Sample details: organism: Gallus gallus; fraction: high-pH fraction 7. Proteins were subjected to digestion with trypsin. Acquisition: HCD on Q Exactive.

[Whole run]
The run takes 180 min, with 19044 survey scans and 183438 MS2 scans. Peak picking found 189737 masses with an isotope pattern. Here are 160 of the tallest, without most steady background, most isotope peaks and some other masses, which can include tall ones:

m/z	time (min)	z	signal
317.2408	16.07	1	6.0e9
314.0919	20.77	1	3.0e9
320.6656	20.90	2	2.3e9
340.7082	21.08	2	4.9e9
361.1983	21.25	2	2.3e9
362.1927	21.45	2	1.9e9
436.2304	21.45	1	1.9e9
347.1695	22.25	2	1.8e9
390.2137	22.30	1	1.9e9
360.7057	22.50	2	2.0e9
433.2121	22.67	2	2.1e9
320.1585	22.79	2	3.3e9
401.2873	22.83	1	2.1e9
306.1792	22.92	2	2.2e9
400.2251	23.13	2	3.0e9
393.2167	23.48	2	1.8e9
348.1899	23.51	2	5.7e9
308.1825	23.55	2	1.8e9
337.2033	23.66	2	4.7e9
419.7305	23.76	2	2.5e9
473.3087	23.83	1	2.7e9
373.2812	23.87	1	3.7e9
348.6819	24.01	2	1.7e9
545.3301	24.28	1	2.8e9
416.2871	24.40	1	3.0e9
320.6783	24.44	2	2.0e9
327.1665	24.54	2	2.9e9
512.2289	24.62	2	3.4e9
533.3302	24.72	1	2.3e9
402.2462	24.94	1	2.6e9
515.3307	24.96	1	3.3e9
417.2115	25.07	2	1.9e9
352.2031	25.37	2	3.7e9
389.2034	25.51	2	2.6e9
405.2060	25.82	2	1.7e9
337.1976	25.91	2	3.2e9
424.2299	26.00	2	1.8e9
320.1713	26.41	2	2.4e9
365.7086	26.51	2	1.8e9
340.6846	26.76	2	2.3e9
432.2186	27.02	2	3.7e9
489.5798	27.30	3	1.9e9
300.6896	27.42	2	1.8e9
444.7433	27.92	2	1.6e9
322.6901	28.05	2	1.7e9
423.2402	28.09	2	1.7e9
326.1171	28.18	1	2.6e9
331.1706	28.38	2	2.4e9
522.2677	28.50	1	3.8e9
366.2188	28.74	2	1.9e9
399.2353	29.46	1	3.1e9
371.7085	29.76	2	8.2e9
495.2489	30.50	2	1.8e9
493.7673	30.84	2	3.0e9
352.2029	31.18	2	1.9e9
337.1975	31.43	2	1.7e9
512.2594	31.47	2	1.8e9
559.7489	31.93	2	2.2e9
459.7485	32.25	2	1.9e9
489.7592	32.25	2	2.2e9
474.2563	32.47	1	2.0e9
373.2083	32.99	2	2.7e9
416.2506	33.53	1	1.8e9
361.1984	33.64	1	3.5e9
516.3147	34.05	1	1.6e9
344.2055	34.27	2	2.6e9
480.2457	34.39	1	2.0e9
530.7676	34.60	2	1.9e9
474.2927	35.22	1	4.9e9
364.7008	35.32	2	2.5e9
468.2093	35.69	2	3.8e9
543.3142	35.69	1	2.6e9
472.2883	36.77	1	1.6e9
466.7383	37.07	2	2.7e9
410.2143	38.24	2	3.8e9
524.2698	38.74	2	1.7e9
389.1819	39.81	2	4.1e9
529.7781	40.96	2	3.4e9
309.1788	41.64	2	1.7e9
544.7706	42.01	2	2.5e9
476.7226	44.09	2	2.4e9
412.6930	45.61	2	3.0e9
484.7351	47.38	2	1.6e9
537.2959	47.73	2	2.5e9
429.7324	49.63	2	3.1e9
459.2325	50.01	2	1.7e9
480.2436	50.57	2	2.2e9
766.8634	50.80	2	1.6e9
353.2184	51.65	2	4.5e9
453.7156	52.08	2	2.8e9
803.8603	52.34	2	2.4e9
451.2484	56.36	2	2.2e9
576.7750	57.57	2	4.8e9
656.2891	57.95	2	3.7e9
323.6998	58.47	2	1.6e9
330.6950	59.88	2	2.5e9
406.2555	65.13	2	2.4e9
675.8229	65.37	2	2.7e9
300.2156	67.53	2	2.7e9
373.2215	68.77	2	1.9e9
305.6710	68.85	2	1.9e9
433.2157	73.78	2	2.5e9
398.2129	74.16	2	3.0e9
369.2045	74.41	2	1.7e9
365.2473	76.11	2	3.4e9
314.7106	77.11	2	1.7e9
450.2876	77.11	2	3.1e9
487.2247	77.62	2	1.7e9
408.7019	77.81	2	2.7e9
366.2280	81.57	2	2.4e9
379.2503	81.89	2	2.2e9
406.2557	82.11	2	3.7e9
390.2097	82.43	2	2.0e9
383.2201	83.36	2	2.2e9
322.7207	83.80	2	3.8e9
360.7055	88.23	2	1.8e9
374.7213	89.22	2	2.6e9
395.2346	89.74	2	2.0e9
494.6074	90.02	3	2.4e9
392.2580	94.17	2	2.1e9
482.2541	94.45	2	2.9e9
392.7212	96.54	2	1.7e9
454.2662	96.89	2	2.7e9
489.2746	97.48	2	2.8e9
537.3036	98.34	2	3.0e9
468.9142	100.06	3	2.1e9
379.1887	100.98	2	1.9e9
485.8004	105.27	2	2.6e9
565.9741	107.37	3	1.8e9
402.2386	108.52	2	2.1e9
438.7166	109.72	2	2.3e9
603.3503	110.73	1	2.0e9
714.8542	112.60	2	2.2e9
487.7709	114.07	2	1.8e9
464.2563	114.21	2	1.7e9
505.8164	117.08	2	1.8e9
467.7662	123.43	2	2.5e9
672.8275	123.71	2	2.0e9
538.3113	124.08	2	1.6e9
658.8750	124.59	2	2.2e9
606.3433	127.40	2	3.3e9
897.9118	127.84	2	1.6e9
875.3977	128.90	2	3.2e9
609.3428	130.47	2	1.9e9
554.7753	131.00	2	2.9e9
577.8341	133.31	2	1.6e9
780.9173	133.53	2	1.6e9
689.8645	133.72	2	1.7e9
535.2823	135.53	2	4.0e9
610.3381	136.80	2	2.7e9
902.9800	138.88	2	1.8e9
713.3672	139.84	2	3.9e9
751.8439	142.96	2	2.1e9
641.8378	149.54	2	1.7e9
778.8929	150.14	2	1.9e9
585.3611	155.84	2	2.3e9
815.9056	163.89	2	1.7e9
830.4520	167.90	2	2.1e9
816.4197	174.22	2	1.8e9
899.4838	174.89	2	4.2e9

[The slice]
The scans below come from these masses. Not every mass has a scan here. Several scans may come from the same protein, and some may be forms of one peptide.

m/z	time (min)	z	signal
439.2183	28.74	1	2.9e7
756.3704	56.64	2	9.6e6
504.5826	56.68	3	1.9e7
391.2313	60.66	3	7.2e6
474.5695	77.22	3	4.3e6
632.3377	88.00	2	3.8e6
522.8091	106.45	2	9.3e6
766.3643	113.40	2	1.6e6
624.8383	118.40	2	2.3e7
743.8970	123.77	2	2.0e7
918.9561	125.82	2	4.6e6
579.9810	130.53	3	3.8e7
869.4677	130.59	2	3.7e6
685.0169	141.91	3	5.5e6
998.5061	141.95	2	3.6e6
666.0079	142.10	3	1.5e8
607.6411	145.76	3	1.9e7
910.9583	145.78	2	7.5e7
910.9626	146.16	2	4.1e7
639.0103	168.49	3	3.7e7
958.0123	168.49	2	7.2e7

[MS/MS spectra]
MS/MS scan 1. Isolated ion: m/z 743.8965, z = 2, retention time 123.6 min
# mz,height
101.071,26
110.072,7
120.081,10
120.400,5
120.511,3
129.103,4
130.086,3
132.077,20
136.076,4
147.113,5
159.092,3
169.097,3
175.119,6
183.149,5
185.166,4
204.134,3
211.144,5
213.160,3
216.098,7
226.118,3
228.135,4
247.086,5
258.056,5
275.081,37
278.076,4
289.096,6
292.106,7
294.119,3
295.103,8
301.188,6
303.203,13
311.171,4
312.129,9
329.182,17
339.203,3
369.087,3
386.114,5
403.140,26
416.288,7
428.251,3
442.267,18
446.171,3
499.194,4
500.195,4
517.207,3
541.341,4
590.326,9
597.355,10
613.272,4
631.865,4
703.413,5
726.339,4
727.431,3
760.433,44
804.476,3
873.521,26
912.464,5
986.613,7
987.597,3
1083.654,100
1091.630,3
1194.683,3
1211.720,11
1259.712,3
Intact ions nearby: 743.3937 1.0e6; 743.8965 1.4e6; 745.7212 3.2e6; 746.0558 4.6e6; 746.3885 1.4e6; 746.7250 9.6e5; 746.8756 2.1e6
Putative peptide: NC[Carbamidomethyl]QPIIGLSNITR selected as M+1
Confidence in the match: 0.99
Peak assignments:
175.119 → y1
590.326 → y5
703.413 → y6
760.433 → y7
873.521 → y8
986.613 → y9
1083.654 → y10
1211.720 → y11
275.081 → b2
403.140 → b3
500.195 → b4
613.272 → b5
428.251 → y8-H2O^2+
1194.683 → y11-NH3
597.355 → y11-H2O^2+
258.056 → b2-NH3
386.114 → b3-NH3
247.086 → a2
183.149 → int. PI-CO
211.144 → int. PI
226.118 → int. QP
228.135 → int. NI
289.096 → int. C[Carbamidomethyl]Q
311.171 → int. NIT-H2O
329.182 → int. NIT
339.203 → int. QPI
101.071 → Imm-Q

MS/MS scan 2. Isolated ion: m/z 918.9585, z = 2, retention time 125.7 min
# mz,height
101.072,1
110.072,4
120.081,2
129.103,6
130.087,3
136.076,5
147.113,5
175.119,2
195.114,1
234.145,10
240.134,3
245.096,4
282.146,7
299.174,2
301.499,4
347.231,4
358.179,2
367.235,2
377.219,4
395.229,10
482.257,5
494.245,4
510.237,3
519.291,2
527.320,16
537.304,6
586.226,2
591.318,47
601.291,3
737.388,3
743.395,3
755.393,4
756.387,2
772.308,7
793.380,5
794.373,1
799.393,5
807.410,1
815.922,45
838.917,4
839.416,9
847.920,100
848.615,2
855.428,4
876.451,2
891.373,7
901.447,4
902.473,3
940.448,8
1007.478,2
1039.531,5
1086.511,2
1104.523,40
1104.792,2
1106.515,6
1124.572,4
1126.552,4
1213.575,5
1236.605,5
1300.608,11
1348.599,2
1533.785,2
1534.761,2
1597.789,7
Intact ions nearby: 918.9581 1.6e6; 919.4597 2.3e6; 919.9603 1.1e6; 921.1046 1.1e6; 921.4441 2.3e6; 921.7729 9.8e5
Putative peptide: AAPPSISSSVFSDPM[Oxidation]ISK
Confidence in the match: 0.99
Peak assignments:
147.113 → y1
234.145 → y2
347.231 → y3
591.318 → y5
793.380 → y7
940.448 → y8
1126.552 → y10
1213.575 → y11
1300.608 → y12
1597.789 → y15
799.393 → y15^2+
847.920 → y16^2+
240.134 → b3
537.304 → b6
129.103 → y1-H2O
130.087 → y1-NH3
527.320 → y5-CH4SO
876.451 → y8-CH4SO
1533.785 → y15-CH4SO
815.922 → y16-CH4SO^2+
838.917 → y16-H2O^2+
839.416 → y16-NH3^2+
519.291 → b6-H2O
195.114 → int. PP
245.096 → int. PM[Oxidation]
282.146 → int. PPS
358.179 → int. PM[Oxidation]I
395.229 → int. PPSI
120.081 → Imm-F

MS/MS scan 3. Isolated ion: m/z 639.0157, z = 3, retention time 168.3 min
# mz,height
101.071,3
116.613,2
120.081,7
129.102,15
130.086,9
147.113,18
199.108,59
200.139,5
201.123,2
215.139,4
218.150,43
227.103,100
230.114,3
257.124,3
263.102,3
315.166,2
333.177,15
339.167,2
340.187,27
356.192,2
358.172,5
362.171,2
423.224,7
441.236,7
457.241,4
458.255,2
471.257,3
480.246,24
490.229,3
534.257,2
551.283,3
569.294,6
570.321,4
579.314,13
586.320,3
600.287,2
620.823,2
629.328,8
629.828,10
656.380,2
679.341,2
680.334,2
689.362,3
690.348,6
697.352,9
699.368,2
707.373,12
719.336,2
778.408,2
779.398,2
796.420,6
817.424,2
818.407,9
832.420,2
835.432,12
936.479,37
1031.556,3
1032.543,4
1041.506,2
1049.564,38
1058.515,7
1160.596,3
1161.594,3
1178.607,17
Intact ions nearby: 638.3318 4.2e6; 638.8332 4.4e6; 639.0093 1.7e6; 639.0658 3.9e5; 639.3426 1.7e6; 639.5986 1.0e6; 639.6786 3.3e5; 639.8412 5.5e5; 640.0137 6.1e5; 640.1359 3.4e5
Putative peptide: LSEELIQAFNNEGPIIK
Confidence in the match: 0.55
Other contenders: KKGQTISLAEFATYGTAK selected as M+1 0.10
More than one peptide fits the precursor and some of the fragments.
Peak assignments (first sequence):
147.113 → y1
201.123 → b2
1031.556 → b9
129.102 → y1-H2O
130.086 → y1-NH3
796.420 → b7-NH3
101.071 → Imm-Q
120.081 → Imm-F

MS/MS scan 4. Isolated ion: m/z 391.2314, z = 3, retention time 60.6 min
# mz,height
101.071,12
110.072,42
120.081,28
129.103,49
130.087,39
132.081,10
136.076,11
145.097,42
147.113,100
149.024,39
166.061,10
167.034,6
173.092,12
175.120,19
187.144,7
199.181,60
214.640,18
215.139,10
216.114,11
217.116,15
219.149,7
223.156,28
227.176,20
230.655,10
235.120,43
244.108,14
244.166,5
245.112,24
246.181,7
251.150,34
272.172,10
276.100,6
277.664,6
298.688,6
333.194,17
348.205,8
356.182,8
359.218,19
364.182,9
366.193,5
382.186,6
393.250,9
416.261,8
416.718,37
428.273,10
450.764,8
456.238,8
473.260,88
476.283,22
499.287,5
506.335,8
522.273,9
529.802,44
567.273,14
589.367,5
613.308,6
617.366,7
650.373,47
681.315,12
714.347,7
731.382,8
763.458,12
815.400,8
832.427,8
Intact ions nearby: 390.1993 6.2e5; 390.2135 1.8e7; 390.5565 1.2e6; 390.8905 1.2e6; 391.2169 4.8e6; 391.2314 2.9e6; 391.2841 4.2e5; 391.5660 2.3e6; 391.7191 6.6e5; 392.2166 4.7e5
Putative peptide: ILITTSDRPR
Confidence in the match: 0.99
Peak assignments:
175.120 → y1
272.172 → y2
428.273 → y3
214.640 → y3^2+
731.382 → y6
366.193 → y6^2+
832.427 → y7
416.718 → y7^2+
473.260 → y8^2+
529.802 → y9^2+
227.176 → b2
450.764 → b8^2+
499.287 → b9^2+
613.308 → y5-NH3
815.400 → y7-NH3
199.181 → a2
215.139 → y3^2+ M+1

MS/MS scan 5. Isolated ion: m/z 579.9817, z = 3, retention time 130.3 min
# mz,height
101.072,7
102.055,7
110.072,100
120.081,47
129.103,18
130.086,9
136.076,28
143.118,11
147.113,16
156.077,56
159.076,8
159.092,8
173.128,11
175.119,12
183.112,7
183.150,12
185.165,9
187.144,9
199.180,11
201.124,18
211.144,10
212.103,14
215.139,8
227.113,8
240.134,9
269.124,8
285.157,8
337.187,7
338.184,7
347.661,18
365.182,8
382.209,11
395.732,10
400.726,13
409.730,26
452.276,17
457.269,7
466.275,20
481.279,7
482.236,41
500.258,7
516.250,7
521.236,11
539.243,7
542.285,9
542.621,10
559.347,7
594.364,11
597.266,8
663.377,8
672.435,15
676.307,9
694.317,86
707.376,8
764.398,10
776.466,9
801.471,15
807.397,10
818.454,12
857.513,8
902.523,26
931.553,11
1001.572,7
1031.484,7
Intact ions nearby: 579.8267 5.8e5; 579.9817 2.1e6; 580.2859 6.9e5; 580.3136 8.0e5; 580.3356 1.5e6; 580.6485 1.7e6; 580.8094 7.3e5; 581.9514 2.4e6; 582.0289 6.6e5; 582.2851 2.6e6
Putative peptide: IPNGLVLSHLPDGPTAH
Confidence in the match: 0.99
Peak assignments:
156.077 → y1
227.113 → y2
482.236 → y5
597.266 → y6
694.317 → y7
347.661 → y7^2+
807.397 → y8
1031.484 → y10
516.250 → y10^2+
707.376 → y14^2+
764.398 → y15^2+
542.285 → y16^3+
211.144 → b2
382.209 → b4
594.364 → b6
931.553 → b9
466.275 → b9^2+
676.307 → y7-H2O
365.182 → b4-NH3
776.466 → b8-H2O
457.269 → b9-H2O^2+
183.150 → a2
173.128 → int. LS-CO
183.112 → int. LS-H2O
201.124 → int. LS
212.103 → int. PN
269.124 → int. PNG
285.157 → int. NGL
338.184 → int. LSH
481.279 → int. PNGLV
539.243 → int. PDGPTA
110.072 → Imm-H
542.621 → y16^3+ M+1

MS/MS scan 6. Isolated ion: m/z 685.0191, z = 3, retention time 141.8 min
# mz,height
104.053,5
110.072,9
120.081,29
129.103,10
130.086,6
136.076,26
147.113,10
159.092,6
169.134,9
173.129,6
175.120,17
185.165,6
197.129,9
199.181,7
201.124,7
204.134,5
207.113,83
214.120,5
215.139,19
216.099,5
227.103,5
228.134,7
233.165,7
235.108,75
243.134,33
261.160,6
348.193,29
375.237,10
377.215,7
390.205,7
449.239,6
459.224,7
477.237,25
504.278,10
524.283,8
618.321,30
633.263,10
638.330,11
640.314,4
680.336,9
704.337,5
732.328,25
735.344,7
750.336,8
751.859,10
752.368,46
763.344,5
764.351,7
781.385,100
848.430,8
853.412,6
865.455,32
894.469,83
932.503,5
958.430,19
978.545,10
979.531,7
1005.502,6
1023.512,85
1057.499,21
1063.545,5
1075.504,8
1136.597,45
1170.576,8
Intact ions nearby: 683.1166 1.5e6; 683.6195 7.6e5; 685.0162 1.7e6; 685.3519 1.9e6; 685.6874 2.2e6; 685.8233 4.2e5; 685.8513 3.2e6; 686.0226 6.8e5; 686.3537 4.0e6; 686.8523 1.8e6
Putative peptide: EPTEH[Carbamidomethyl]VPEVILNNFTTR
Confidence in the match: 0.55
Other contenders: EPTE[Carbamidomethyl]HVPEVILNNFTTR 0.15
Localization is not certain.
Peak assignments (first sequence):
175.120 → y1
377.215 → y3
524.283 → y4
638.330 → y5
752.368 → y6
865.455 → y7
978.545 → y8
227.103 → b2
750.336 → b6
1075.504 → b9
735.344 → y6-NH3
848.430 → y7-NH3
633.263 → b5-H2O
732.328 → b6-H2O
958.430 → b8-H2O
1057.499 → b9-H2O
1170.576 → b10-H2O
110.072 → Imm-H
120.081 → Imm-F

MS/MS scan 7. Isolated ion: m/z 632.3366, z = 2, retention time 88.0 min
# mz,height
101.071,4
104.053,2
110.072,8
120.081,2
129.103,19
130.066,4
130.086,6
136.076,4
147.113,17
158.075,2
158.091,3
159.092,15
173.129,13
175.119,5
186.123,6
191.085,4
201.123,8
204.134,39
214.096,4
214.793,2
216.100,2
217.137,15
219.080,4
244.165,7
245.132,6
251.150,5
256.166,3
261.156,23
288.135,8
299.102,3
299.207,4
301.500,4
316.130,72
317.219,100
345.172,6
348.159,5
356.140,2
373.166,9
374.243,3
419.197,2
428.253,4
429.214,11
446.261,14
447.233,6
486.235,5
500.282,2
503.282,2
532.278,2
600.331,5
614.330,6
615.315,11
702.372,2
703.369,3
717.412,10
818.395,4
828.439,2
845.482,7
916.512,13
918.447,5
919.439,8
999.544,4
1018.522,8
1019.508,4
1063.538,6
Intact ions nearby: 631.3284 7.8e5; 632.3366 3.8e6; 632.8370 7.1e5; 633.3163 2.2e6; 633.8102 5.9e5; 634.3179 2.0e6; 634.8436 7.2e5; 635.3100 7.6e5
Putative peptide: SLM[Oxidation]AQTLENIK
Confidence in the match: 0.99
Peak assignments:
147.113 → y1
374.243 → y3
503.282 → y4
717.412 → y6
845.482 → y7
916.512 → y8
1063.538 → y9
532.278 → y9^2+
201.123 → b2
348.159 → b3
419.197 → b4
129.103 → y1-H2O
130.086 → y1-NH3
828.439 → y7-NH3
999.544 → y9-CH4SO
500.282 → y9-CH4SO^2+
173.129 → a2
101.071 → Imm-Q
104.053 → Imm-M

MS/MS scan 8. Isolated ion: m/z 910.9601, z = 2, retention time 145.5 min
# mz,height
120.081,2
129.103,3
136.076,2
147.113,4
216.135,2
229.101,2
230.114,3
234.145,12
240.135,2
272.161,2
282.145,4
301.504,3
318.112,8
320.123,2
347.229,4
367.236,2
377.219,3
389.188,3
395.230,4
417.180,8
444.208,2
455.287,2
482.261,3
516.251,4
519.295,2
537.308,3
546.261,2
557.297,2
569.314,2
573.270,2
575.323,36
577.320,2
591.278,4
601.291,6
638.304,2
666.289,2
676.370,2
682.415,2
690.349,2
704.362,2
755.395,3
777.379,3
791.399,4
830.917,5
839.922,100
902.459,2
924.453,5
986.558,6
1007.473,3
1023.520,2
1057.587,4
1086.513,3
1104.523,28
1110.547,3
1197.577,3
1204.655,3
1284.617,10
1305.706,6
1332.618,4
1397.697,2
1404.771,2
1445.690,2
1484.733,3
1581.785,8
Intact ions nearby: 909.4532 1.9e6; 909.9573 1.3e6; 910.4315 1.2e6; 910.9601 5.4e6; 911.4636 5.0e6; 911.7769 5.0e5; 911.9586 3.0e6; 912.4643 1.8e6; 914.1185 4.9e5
Compared with scan 2, the neutral mass is about 16.00 Da lighter. Recurring here: scan 2's b3, b6, y1, y2 and y3. Shifted by that mass: scan 2's y5 to 575.323, y7 to 777.379, y8 to 924.453, y10 to 1110.547, y11 to 1197.577.
Putative peptide: AAPPSISSSVFSDPMISK
Confidence in the match: 0.99
Peak assignments:
147.113 → y1
234.145 → y2
347.229 → y3
575.323 → y5
690.349 → y6
777.379 → y7
924.453 → y8
1023.520 → y9
1110.547 → y10
1197.577 → y11
1284.617 → y12
1397.697 → y13
1484.733 → y14
1581.785 → y15
791.399 → y15^2+
839.922 → y16^2+
240.135 → b3
537.308 → b6
129.103 → y1-H2O
216.135 → y2-H2O
830.917 → y16-H2O^2+
519.295 → b6-H2O
229.101 → int. PM
282.145 → int. PPS
395.230 → int. PPSI
482.261 → int. PPSIS
120.081 → Imm-F

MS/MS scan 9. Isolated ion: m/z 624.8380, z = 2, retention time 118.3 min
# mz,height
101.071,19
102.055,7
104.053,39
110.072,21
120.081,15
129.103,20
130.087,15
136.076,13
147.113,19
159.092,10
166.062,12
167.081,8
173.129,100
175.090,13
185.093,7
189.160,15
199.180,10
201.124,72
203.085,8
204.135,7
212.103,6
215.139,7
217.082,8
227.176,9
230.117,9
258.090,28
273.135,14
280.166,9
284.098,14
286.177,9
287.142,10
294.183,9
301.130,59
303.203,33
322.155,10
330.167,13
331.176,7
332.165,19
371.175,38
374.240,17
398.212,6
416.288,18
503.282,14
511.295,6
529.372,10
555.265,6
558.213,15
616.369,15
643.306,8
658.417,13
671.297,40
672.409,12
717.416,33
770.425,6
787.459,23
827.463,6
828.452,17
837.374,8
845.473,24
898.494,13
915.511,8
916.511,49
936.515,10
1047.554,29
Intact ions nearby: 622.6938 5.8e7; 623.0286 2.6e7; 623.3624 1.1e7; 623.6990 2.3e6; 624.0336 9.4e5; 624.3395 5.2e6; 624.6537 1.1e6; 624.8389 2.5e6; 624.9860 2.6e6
Putative peptide: SLMAQTLENIK selected as M+1
Confidence in the match: 0.99
Peak assignments:
147.113 → y1
374.240 → y3
503.282 → y4
616.369 → y5
717.416 → y6
845.473 → y7
916.511 → y8
1047.554 → y9
201.124 → b2
332.165 → b3
129.103 → y1-H2O
130.087 → y1-NH3
827.463 → y7-H2O
828.452 → y7-NH3
898.494 → y8-H2O
173.129 → a2
175.090 → int. MA-CO
203.085 → int. MA
215.139 → int. TL
101.071 → Imm-Q
102.055 → Imm-E
104.053 → Imm-M

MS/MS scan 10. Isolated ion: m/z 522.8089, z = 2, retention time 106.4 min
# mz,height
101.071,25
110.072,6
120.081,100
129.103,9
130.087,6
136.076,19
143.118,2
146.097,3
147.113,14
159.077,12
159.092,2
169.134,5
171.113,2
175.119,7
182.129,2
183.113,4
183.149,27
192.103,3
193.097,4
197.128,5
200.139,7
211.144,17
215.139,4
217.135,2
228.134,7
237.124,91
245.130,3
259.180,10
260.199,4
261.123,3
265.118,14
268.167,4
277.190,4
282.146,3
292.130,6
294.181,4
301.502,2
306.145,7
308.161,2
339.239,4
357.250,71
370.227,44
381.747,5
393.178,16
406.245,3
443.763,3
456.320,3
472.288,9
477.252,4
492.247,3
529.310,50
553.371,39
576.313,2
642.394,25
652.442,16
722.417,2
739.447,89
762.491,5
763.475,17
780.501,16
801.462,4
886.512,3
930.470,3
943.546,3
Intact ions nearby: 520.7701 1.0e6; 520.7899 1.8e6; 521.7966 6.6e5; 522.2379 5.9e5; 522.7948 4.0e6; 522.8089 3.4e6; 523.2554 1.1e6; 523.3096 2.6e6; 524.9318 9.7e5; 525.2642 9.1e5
Putative peptide: TYQVPVPLK
Confidence in the match: 0.99
Peak assignments:
147.113 → y1
260.199 → y2
357.250 → y3
456.320 → y4
553.371 → y5
277.190 → y5^2+
652.442 → y6
780.501 → y7
472.288 → y8^2+
265.118 → b2
393.178 → b3
492.247 → b4
129.103 → y1-H2O
130.087 → y1-NH3
339.239 → y3-H2O
763.475 → y7-NH3
237.124 → a2
294.181 → int. PVP
101.071 → Imm-Q
136.076 → Imm-Y

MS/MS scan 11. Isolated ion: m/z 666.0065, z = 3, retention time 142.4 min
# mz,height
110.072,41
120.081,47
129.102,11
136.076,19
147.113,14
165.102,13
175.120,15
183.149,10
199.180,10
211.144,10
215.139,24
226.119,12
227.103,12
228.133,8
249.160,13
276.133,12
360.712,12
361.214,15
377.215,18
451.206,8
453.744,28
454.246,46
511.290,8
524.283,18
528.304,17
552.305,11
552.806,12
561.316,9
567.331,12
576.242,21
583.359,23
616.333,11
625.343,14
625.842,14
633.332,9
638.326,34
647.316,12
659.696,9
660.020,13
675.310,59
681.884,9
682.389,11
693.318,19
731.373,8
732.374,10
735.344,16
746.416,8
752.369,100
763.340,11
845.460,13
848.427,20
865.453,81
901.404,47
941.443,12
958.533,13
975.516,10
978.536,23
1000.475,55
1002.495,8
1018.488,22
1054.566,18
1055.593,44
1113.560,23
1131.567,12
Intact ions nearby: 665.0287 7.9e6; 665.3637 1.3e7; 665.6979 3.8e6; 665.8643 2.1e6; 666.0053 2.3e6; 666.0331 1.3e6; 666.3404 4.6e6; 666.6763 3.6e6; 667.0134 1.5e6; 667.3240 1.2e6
Putative peptide: EPTEHVPEVILNNFTTR
Confidence in the match: 0.99
Peak assignments:
175.120 → y1
377.215 → y3
524.283 → y4
638.326 → y5
752.369 → y6
865.453 → y7
978.536 → y8
227.103 → b2
693.318 → b6
1018.488 → b9
1131.567 → b10
735.344 → y6-NH3
848.427 → y7-NH3
576.242 → b5-H2O
675.310 → b6-H2O
901.404 → b8-H2O
451.206 → b8-H2O^2+
1000.475 → b9-H2O
1113.560 → b10-H2O
228.133 → int. LN
110.072 → Imm-H
120.081 → Imm-F

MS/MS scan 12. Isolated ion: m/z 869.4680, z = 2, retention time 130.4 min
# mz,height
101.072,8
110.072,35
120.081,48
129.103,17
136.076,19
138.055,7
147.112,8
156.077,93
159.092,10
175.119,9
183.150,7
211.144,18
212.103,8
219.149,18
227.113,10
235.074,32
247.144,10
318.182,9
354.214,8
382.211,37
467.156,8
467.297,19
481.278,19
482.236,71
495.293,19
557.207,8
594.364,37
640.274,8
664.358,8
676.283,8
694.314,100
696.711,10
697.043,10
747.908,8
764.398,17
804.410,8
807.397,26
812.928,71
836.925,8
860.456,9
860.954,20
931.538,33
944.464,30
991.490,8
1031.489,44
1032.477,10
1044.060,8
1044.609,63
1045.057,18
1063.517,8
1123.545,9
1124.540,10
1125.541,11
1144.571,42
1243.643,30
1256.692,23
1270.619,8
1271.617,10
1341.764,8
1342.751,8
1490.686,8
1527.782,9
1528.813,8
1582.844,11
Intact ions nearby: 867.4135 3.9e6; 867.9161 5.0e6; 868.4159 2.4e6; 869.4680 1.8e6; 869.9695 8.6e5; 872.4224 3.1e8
Same neutral mass as scan 5, in a different charge state and at about the same time. Shared peaks include scan 5's b9, y1, y2, y5, y7, y8, y10 and y15^2+.
Putative peptide: IPNGLVLSHLPDGPTAH
Confidence in the match: 0.99
Peak assignments:
156.077 → y1
227.113 → y2
482.236 → y5
694.314 → y7
807.397 → y8
944.464 → y9
1031.489 → y10
1144.571 → y11
1243.643 → y12
1527.782 → y15
764.398 → y15^2+
812.928 → y16^2+
211.144 → b2
382.211 → b4
495.293 → b5
594.364 → b6
931.538 → b9
1044.609 → b10
1256.692 → b12
1582.844 → b16
804.410 → y16-NH3^2+
747.908 → b15-NH3^2+
183.150 → a2
354.214 → a4
467.297 → a5
860.456 → prec-H2O^2+
860.954 → prec-NH3^2+
212.103 → int. PN
481.278 → int. PNGLV
110.072 → Imm-H

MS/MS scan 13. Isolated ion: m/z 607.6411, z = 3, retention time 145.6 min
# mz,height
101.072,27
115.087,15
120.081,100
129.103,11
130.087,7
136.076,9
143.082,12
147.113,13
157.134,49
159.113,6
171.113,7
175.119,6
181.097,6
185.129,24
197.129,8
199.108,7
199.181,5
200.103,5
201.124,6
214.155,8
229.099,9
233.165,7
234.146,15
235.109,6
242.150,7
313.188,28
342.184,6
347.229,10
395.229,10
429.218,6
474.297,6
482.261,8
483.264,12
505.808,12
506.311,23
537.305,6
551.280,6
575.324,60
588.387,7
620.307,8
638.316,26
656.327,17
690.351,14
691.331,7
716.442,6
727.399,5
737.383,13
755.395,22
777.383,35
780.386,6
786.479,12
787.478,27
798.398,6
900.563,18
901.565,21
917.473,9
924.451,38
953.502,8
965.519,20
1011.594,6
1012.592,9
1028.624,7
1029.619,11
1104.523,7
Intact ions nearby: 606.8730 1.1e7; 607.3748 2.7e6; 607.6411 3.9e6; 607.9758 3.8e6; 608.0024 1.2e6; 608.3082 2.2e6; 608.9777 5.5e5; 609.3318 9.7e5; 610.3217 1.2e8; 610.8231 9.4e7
Same neutral mass as scan 8, in a different charge state and at about the same time. The peaks in common include scan 8's b6, y1, y2, y3, y5, y6, y7 and y8.
Putative peptide: AAPPSISSSVFSDPMISK
Confidence in the match: 0.99
Peak assignments:
147.113 → y1
234.146 → y2
347.229 → y3
575.324 → y5
690.351 → y6
777.383 → y7
924.451 → y8
143.082 → b2
537.305 → b6
798.398 → b9
129.103 → y1-H2O
130.087 → y1-NH3
780.386 → b9-H2O
115.087 → a2
342.184 → int. PMI
395.229 → int. PPSI
429.218 → int. PMIS
482.261 → int. PPSIS
120.081 → Imm-F

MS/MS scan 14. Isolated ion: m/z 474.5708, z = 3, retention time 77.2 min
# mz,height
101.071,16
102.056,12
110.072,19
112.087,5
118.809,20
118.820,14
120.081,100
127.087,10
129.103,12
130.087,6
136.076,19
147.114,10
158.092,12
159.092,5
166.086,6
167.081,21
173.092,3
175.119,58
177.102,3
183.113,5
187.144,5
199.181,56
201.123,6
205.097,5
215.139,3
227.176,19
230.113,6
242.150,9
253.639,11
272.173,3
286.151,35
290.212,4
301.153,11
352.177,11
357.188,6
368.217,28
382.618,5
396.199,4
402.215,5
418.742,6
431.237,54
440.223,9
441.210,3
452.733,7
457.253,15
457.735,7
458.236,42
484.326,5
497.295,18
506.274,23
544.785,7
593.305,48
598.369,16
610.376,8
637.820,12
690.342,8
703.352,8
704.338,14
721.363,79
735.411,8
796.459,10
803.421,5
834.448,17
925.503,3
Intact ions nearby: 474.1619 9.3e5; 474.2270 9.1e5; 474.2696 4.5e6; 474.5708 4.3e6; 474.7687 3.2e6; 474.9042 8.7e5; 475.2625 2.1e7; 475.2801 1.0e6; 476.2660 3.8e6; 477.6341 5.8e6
Putative peptide: FGEYEWIHK[Carbamidomethyl]R
Confidence in the match: 0.50
Other contenders: FGEYEWIH[Carbamidomethyl]KR 0.25
Localization is not certain.
Peak assignments (first sequence):
175.119 → y1
497.295 → y3
610.376 → y4
796.459 → y5
925.503 → y6
544.785 → y7^2+
637.820 → y9^2+
205.097 → b2
158.092 → y1-NH3
177.102 → a2
102.056 → Imm-E
110.072 → Imm-H
112.087 → Imm-R-NH3
120.081 → Imm-F
136.076 → Imm-Y
159.092 → Imm-W

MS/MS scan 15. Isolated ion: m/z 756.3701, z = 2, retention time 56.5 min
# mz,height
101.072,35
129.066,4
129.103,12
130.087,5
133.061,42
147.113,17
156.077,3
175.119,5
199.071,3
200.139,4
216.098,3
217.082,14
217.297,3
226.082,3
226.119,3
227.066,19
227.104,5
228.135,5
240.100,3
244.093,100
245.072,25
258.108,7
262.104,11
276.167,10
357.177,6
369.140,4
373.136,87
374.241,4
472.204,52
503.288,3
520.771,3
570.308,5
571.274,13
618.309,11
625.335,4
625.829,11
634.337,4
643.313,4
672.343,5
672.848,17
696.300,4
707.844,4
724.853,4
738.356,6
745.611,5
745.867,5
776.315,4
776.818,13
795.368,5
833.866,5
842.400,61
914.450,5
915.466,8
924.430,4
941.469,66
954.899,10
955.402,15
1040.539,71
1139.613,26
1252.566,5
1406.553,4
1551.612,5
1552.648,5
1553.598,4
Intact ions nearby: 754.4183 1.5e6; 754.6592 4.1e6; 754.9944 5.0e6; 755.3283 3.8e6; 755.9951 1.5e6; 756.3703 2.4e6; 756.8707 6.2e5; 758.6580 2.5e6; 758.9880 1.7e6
Putative peptide: DEQVVVSHDENLK
Confidence in the match: 0.99
Peak assignments:
147.113 → y1
374.241 → y3
503.288 → y4
618.309 → y5
842.400 → y7
941.469 → y8
1040.539 → y9
520.771 → y9^2+
1139.613 → y10
570.308 → y10^2+
634.337 → y11^2+
373.136 → b3
472.204 → b4
571.274 → b5
129.103 → y1-H2O
130.087 → y1-NH3
625.335 → y11-H2O^2+
625.829 → y11-NH3^2+
227.066 → b2-H2O
217.082 → a2
200.139 → int. QV-CO
216.098 → int. EN-CO
226.082 → int. EN-H2O
228.135 → int. QV
240.100 → int. EQ-H2O
244.093 → int. EN
258.108 → int. EQ
357.177 → int. EQV
101.072 → Imm-Q

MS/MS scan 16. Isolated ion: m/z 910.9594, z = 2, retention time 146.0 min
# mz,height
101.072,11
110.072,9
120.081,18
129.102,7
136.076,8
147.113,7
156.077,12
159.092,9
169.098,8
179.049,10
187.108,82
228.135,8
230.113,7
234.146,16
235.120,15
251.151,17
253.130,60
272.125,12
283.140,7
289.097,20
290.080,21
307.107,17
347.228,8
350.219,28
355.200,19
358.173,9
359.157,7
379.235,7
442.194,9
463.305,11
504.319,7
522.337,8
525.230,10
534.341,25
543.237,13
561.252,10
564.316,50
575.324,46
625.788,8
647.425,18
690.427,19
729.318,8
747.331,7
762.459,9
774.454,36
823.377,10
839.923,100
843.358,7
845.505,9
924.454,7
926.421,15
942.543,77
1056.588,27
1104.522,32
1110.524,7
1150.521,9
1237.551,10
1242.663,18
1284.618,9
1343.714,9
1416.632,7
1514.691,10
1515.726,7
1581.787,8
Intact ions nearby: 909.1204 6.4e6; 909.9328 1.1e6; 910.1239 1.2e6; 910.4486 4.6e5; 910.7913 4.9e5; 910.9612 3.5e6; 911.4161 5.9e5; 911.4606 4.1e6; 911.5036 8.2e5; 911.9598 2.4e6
Same precursor as scan 8. Recurring here: scan 8's y1, y2, y3, y5, y8, y12, y15 and y16^2+.
Putative peptide: AAPPSISSSVFSDPMISK
Confidence in the match: 0.90
Peak assignments:
147.113 → y1
234.146 → y2
347.228 → y3
575.324 → y5
924.454 → y8
1284.618 → y12
1581.787 → y15
839.923 → y16^2+
129.102 → y1-H2O
120.081 → Imm-F

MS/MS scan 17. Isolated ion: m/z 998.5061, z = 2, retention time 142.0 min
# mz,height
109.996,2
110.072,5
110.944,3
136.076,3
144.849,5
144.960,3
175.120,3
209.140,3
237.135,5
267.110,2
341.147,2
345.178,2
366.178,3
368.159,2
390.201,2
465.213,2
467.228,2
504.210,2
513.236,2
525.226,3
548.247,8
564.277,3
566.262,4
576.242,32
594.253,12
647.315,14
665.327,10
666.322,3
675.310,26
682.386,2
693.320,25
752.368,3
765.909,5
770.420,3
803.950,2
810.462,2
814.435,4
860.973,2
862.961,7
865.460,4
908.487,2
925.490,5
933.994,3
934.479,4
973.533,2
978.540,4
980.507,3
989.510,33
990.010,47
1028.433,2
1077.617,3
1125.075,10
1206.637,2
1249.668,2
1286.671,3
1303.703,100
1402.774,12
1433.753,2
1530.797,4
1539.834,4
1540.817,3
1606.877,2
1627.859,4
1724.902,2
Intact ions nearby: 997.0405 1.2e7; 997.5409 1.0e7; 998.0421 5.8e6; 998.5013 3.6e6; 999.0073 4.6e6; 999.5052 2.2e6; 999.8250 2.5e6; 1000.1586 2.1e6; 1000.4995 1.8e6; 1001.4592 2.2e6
Same neutral mass as scan 11, in a different charge state and at about the same time. Shared peaks include scan 11's b6, y1, y6, y7 and y8.
Putative peptide: EPTEHVPEVILNNFTTR
Confidence in the match: 0.99
Peak assignments:
175.120 → y1
752.368 → y6
865.460 → y7
978.540 → y8
1077.617 → y9
1206.637 → y10
1303.703 → y11
1402.774 → y12
1539.834 → y13
770.420 → y13^2+
933.994 → y16^2+
594.253 → b5
693.320 → b6
1286.671 → y11-NH3
925.490 → y16-NH3^2+
576.242 → b5-H2O
675.310 → b6-H2O
566.262 → a5
665.327 → a6
989.510 → prec-H2O^2+
990.010 → prec-NH3^2+
209.140 → int. HV-CO
237.135 → int. HV
267.110 → int. EH
366.178 → int. EHV
368.159 → int. TEH
465.213 → int. PTEH
467.228 → int. TEHV
564.277 → int. PTEHV
110.072 → Imm-H

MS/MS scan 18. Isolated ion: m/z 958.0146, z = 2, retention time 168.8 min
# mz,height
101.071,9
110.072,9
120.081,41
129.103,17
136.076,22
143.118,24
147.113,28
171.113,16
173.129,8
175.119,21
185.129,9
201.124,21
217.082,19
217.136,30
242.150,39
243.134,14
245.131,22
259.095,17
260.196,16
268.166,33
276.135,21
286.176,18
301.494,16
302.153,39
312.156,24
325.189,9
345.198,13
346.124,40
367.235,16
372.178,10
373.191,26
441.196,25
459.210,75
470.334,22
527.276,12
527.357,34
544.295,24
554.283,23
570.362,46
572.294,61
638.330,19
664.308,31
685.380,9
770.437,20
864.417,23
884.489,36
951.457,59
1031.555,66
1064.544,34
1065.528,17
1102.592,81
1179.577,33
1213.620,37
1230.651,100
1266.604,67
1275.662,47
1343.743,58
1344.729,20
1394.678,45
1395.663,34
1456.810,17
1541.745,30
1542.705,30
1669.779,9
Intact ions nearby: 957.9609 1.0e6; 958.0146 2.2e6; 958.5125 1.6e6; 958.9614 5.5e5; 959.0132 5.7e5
Putative peptide: LSEELIQAFNNEGPIIK
Confidence in the match: 0.99
Peak assignments:
147.113 → y1
260.196 → y2
470.334 → y4
527.357 → y5
770.437 → y7
1102.592 → y10
1230.651 → y11
1343.743 → y12
1456.810 → y13
201.124 → b2
459.210 → b4
572.294 → b5
685.380 → b6
129.103 → y1-H2O
1213.620 → y11-NH3
312.156 → b3-H2O
441.196 → b4-H2O
554.283 → b5-H2O
173.129 → a2
544.295 → a5
217.082 → int. SE
242.150 → int. IQ
243.134 → int. EL
259.095 → int. EE
268.166 → int. GPI
346.124 → int. SEE
372.178 → int. EEL
101.071 → Imm-Q
120.081 → Imm-F

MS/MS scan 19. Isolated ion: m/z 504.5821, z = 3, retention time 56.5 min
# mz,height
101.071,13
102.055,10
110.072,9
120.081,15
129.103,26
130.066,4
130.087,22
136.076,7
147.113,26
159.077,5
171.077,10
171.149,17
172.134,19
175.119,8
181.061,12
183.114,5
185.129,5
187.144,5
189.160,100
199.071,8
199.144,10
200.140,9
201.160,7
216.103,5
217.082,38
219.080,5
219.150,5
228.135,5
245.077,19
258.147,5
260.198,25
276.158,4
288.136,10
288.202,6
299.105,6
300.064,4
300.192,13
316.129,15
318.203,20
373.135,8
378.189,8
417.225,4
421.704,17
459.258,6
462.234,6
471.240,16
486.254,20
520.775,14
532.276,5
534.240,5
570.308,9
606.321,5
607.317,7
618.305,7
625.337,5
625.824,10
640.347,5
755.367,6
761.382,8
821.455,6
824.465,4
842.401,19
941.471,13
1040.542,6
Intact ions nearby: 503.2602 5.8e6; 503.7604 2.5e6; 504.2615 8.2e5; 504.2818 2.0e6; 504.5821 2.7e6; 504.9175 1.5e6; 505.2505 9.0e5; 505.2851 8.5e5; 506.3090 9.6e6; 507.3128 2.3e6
The same neutral mass as scan 15, in a different charge state and at about the same time. The peaks in common include that scan's b3, y1, y5, y7, y8, y9, y9^2+ and y10^2+.
Putative peptide: DEQVVVSHDENLK
Confidence in the match: 0.99
Peak assignments:
147.113 → y1
260.198 → y2
618.305 → y5
755.367 → y6
378.189 → y6^2+
842.401 → y7
421.704 → y7^2+
941.471 → y8
471.240 → y8^2+
1040.542 → y9
520.775 → y9^2+
570.308 → y10^2+
245.077 → b2
373.135 → b3
129.103 → y1-H2O
130.087 → y1-NH3
486.254 → y4-NH3
462.234 → y8-H2O^2+
625.337 → y11-H2O^2+
625.824 → y11-NH3^2+
217.082 → a2
171.149 → int. VV-CO
199.144 → int. VV
200.140 → int. QV-CO
228.135 → int. QV
101.071 → Imm-Q
102.055 → Imm-E
110.072 → Imm-H

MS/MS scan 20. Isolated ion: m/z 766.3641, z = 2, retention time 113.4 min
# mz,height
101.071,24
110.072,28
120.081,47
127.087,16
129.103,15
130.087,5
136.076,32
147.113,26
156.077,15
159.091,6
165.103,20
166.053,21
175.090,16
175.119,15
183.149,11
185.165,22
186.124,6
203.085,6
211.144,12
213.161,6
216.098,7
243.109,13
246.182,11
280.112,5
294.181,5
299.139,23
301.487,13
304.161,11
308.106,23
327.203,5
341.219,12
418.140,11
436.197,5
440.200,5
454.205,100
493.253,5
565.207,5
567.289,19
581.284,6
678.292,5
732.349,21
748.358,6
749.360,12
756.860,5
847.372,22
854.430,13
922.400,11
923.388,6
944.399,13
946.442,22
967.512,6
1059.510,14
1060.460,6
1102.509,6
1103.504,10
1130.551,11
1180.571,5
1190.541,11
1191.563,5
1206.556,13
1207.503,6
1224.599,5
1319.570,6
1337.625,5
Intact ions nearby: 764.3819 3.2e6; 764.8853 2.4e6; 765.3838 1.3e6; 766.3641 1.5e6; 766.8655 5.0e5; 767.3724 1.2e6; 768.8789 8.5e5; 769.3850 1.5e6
Putative peptide: FC[Carbamidomethyl]EQLSTVIPNSH
Confidence in the match: 0.99
Peak assignments:
156.077 → y1
243.109 → y2
454.205 → y4
567.289 → y5
854.430 → y8
967.512 → y9
308.106 → b2
565.207 → b4
678.292 → b5
436.197 → y4-H2O
280.112 → a2
418.140 → int. C[Carbamidomethyl]EQ
101.071 → Imm-Q
110.072 → Imm-H
120.081 → Imm-F

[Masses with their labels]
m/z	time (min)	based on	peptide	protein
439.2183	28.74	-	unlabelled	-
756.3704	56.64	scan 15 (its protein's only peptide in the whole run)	DEQVVVSHDENLK	GDPD1 (rests on one peptide)
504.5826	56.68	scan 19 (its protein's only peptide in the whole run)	DEQVVVSHDENLK	GDPD1 (rests on one peptide)
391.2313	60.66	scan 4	ILITTSDRPR	RPF1
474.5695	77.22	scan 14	FGEYEWIHK[Carbamidomethyl]R (only a guess)	RPF1, if the peptide is right
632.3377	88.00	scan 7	SLM[Oxidation]AQTLENIK	MRPS7
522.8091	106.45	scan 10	TYQVPVPLK	MRPS7
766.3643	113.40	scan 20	FC[Carbamidomethyl]EQLSTVIPNSH	RPF1
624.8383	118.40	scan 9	SLMAQTLENIK selected as M+1	MRPS7
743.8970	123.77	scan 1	NC[Carbamidomethyl]QPIIGLSNITR selected as M+1	MRPS7
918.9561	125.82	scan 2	AAPPSISSSVFSDPM[Oxidation]ISK	MRPS7
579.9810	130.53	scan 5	IPNGLVLSHLPDGPTAH	RPF1
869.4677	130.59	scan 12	IPNGLVLSHLPDGPTAH	RPF1
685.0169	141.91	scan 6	EPTEH[Carbamidomethyl]VPEVILNNFTTR (uncertain)	RPF1, if the peptide is right
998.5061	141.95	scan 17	EPTEHVPEVILNNFTTR	RPF1
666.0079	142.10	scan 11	EPTEHVPEVILNNFTTR	RPF1
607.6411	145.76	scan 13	AAPPSISSSVFSDPMISK	MRPS7
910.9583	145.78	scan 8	AAPPSISSSVFSDPMISK	MRPS7
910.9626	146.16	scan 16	AAPPSISSSVFSDPMISK	MRPS7
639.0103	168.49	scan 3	LSEELIQAFNNEGPIIK (uncertain)	MRPS7, if the peptide is right
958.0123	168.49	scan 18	LSEELIQAFNNEGPIIK	MRPS7

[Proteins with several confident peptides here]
- Scans 1, 2, 7, 8, 9, 10, 13, 16 and 18: 5 peptides of Small ribosomal subunit protein uS7m (MRPS7, Q5ZMU0). These scans cover residues 67-84, 100-110, 142-154, 158-166 and 196-212 of its 233 residues. Scan 3 may belong here too.
- Scans 4, 5, 11, 12, 17 and 20: 4 peptides of Ribosome production factor 1 (RPF1, A0A8V0ZMJ4). These scans cover residues 164-173, 179-191, 224-240 and 258-274 of its 369 residues. Scans 6 and 14 may belong here too.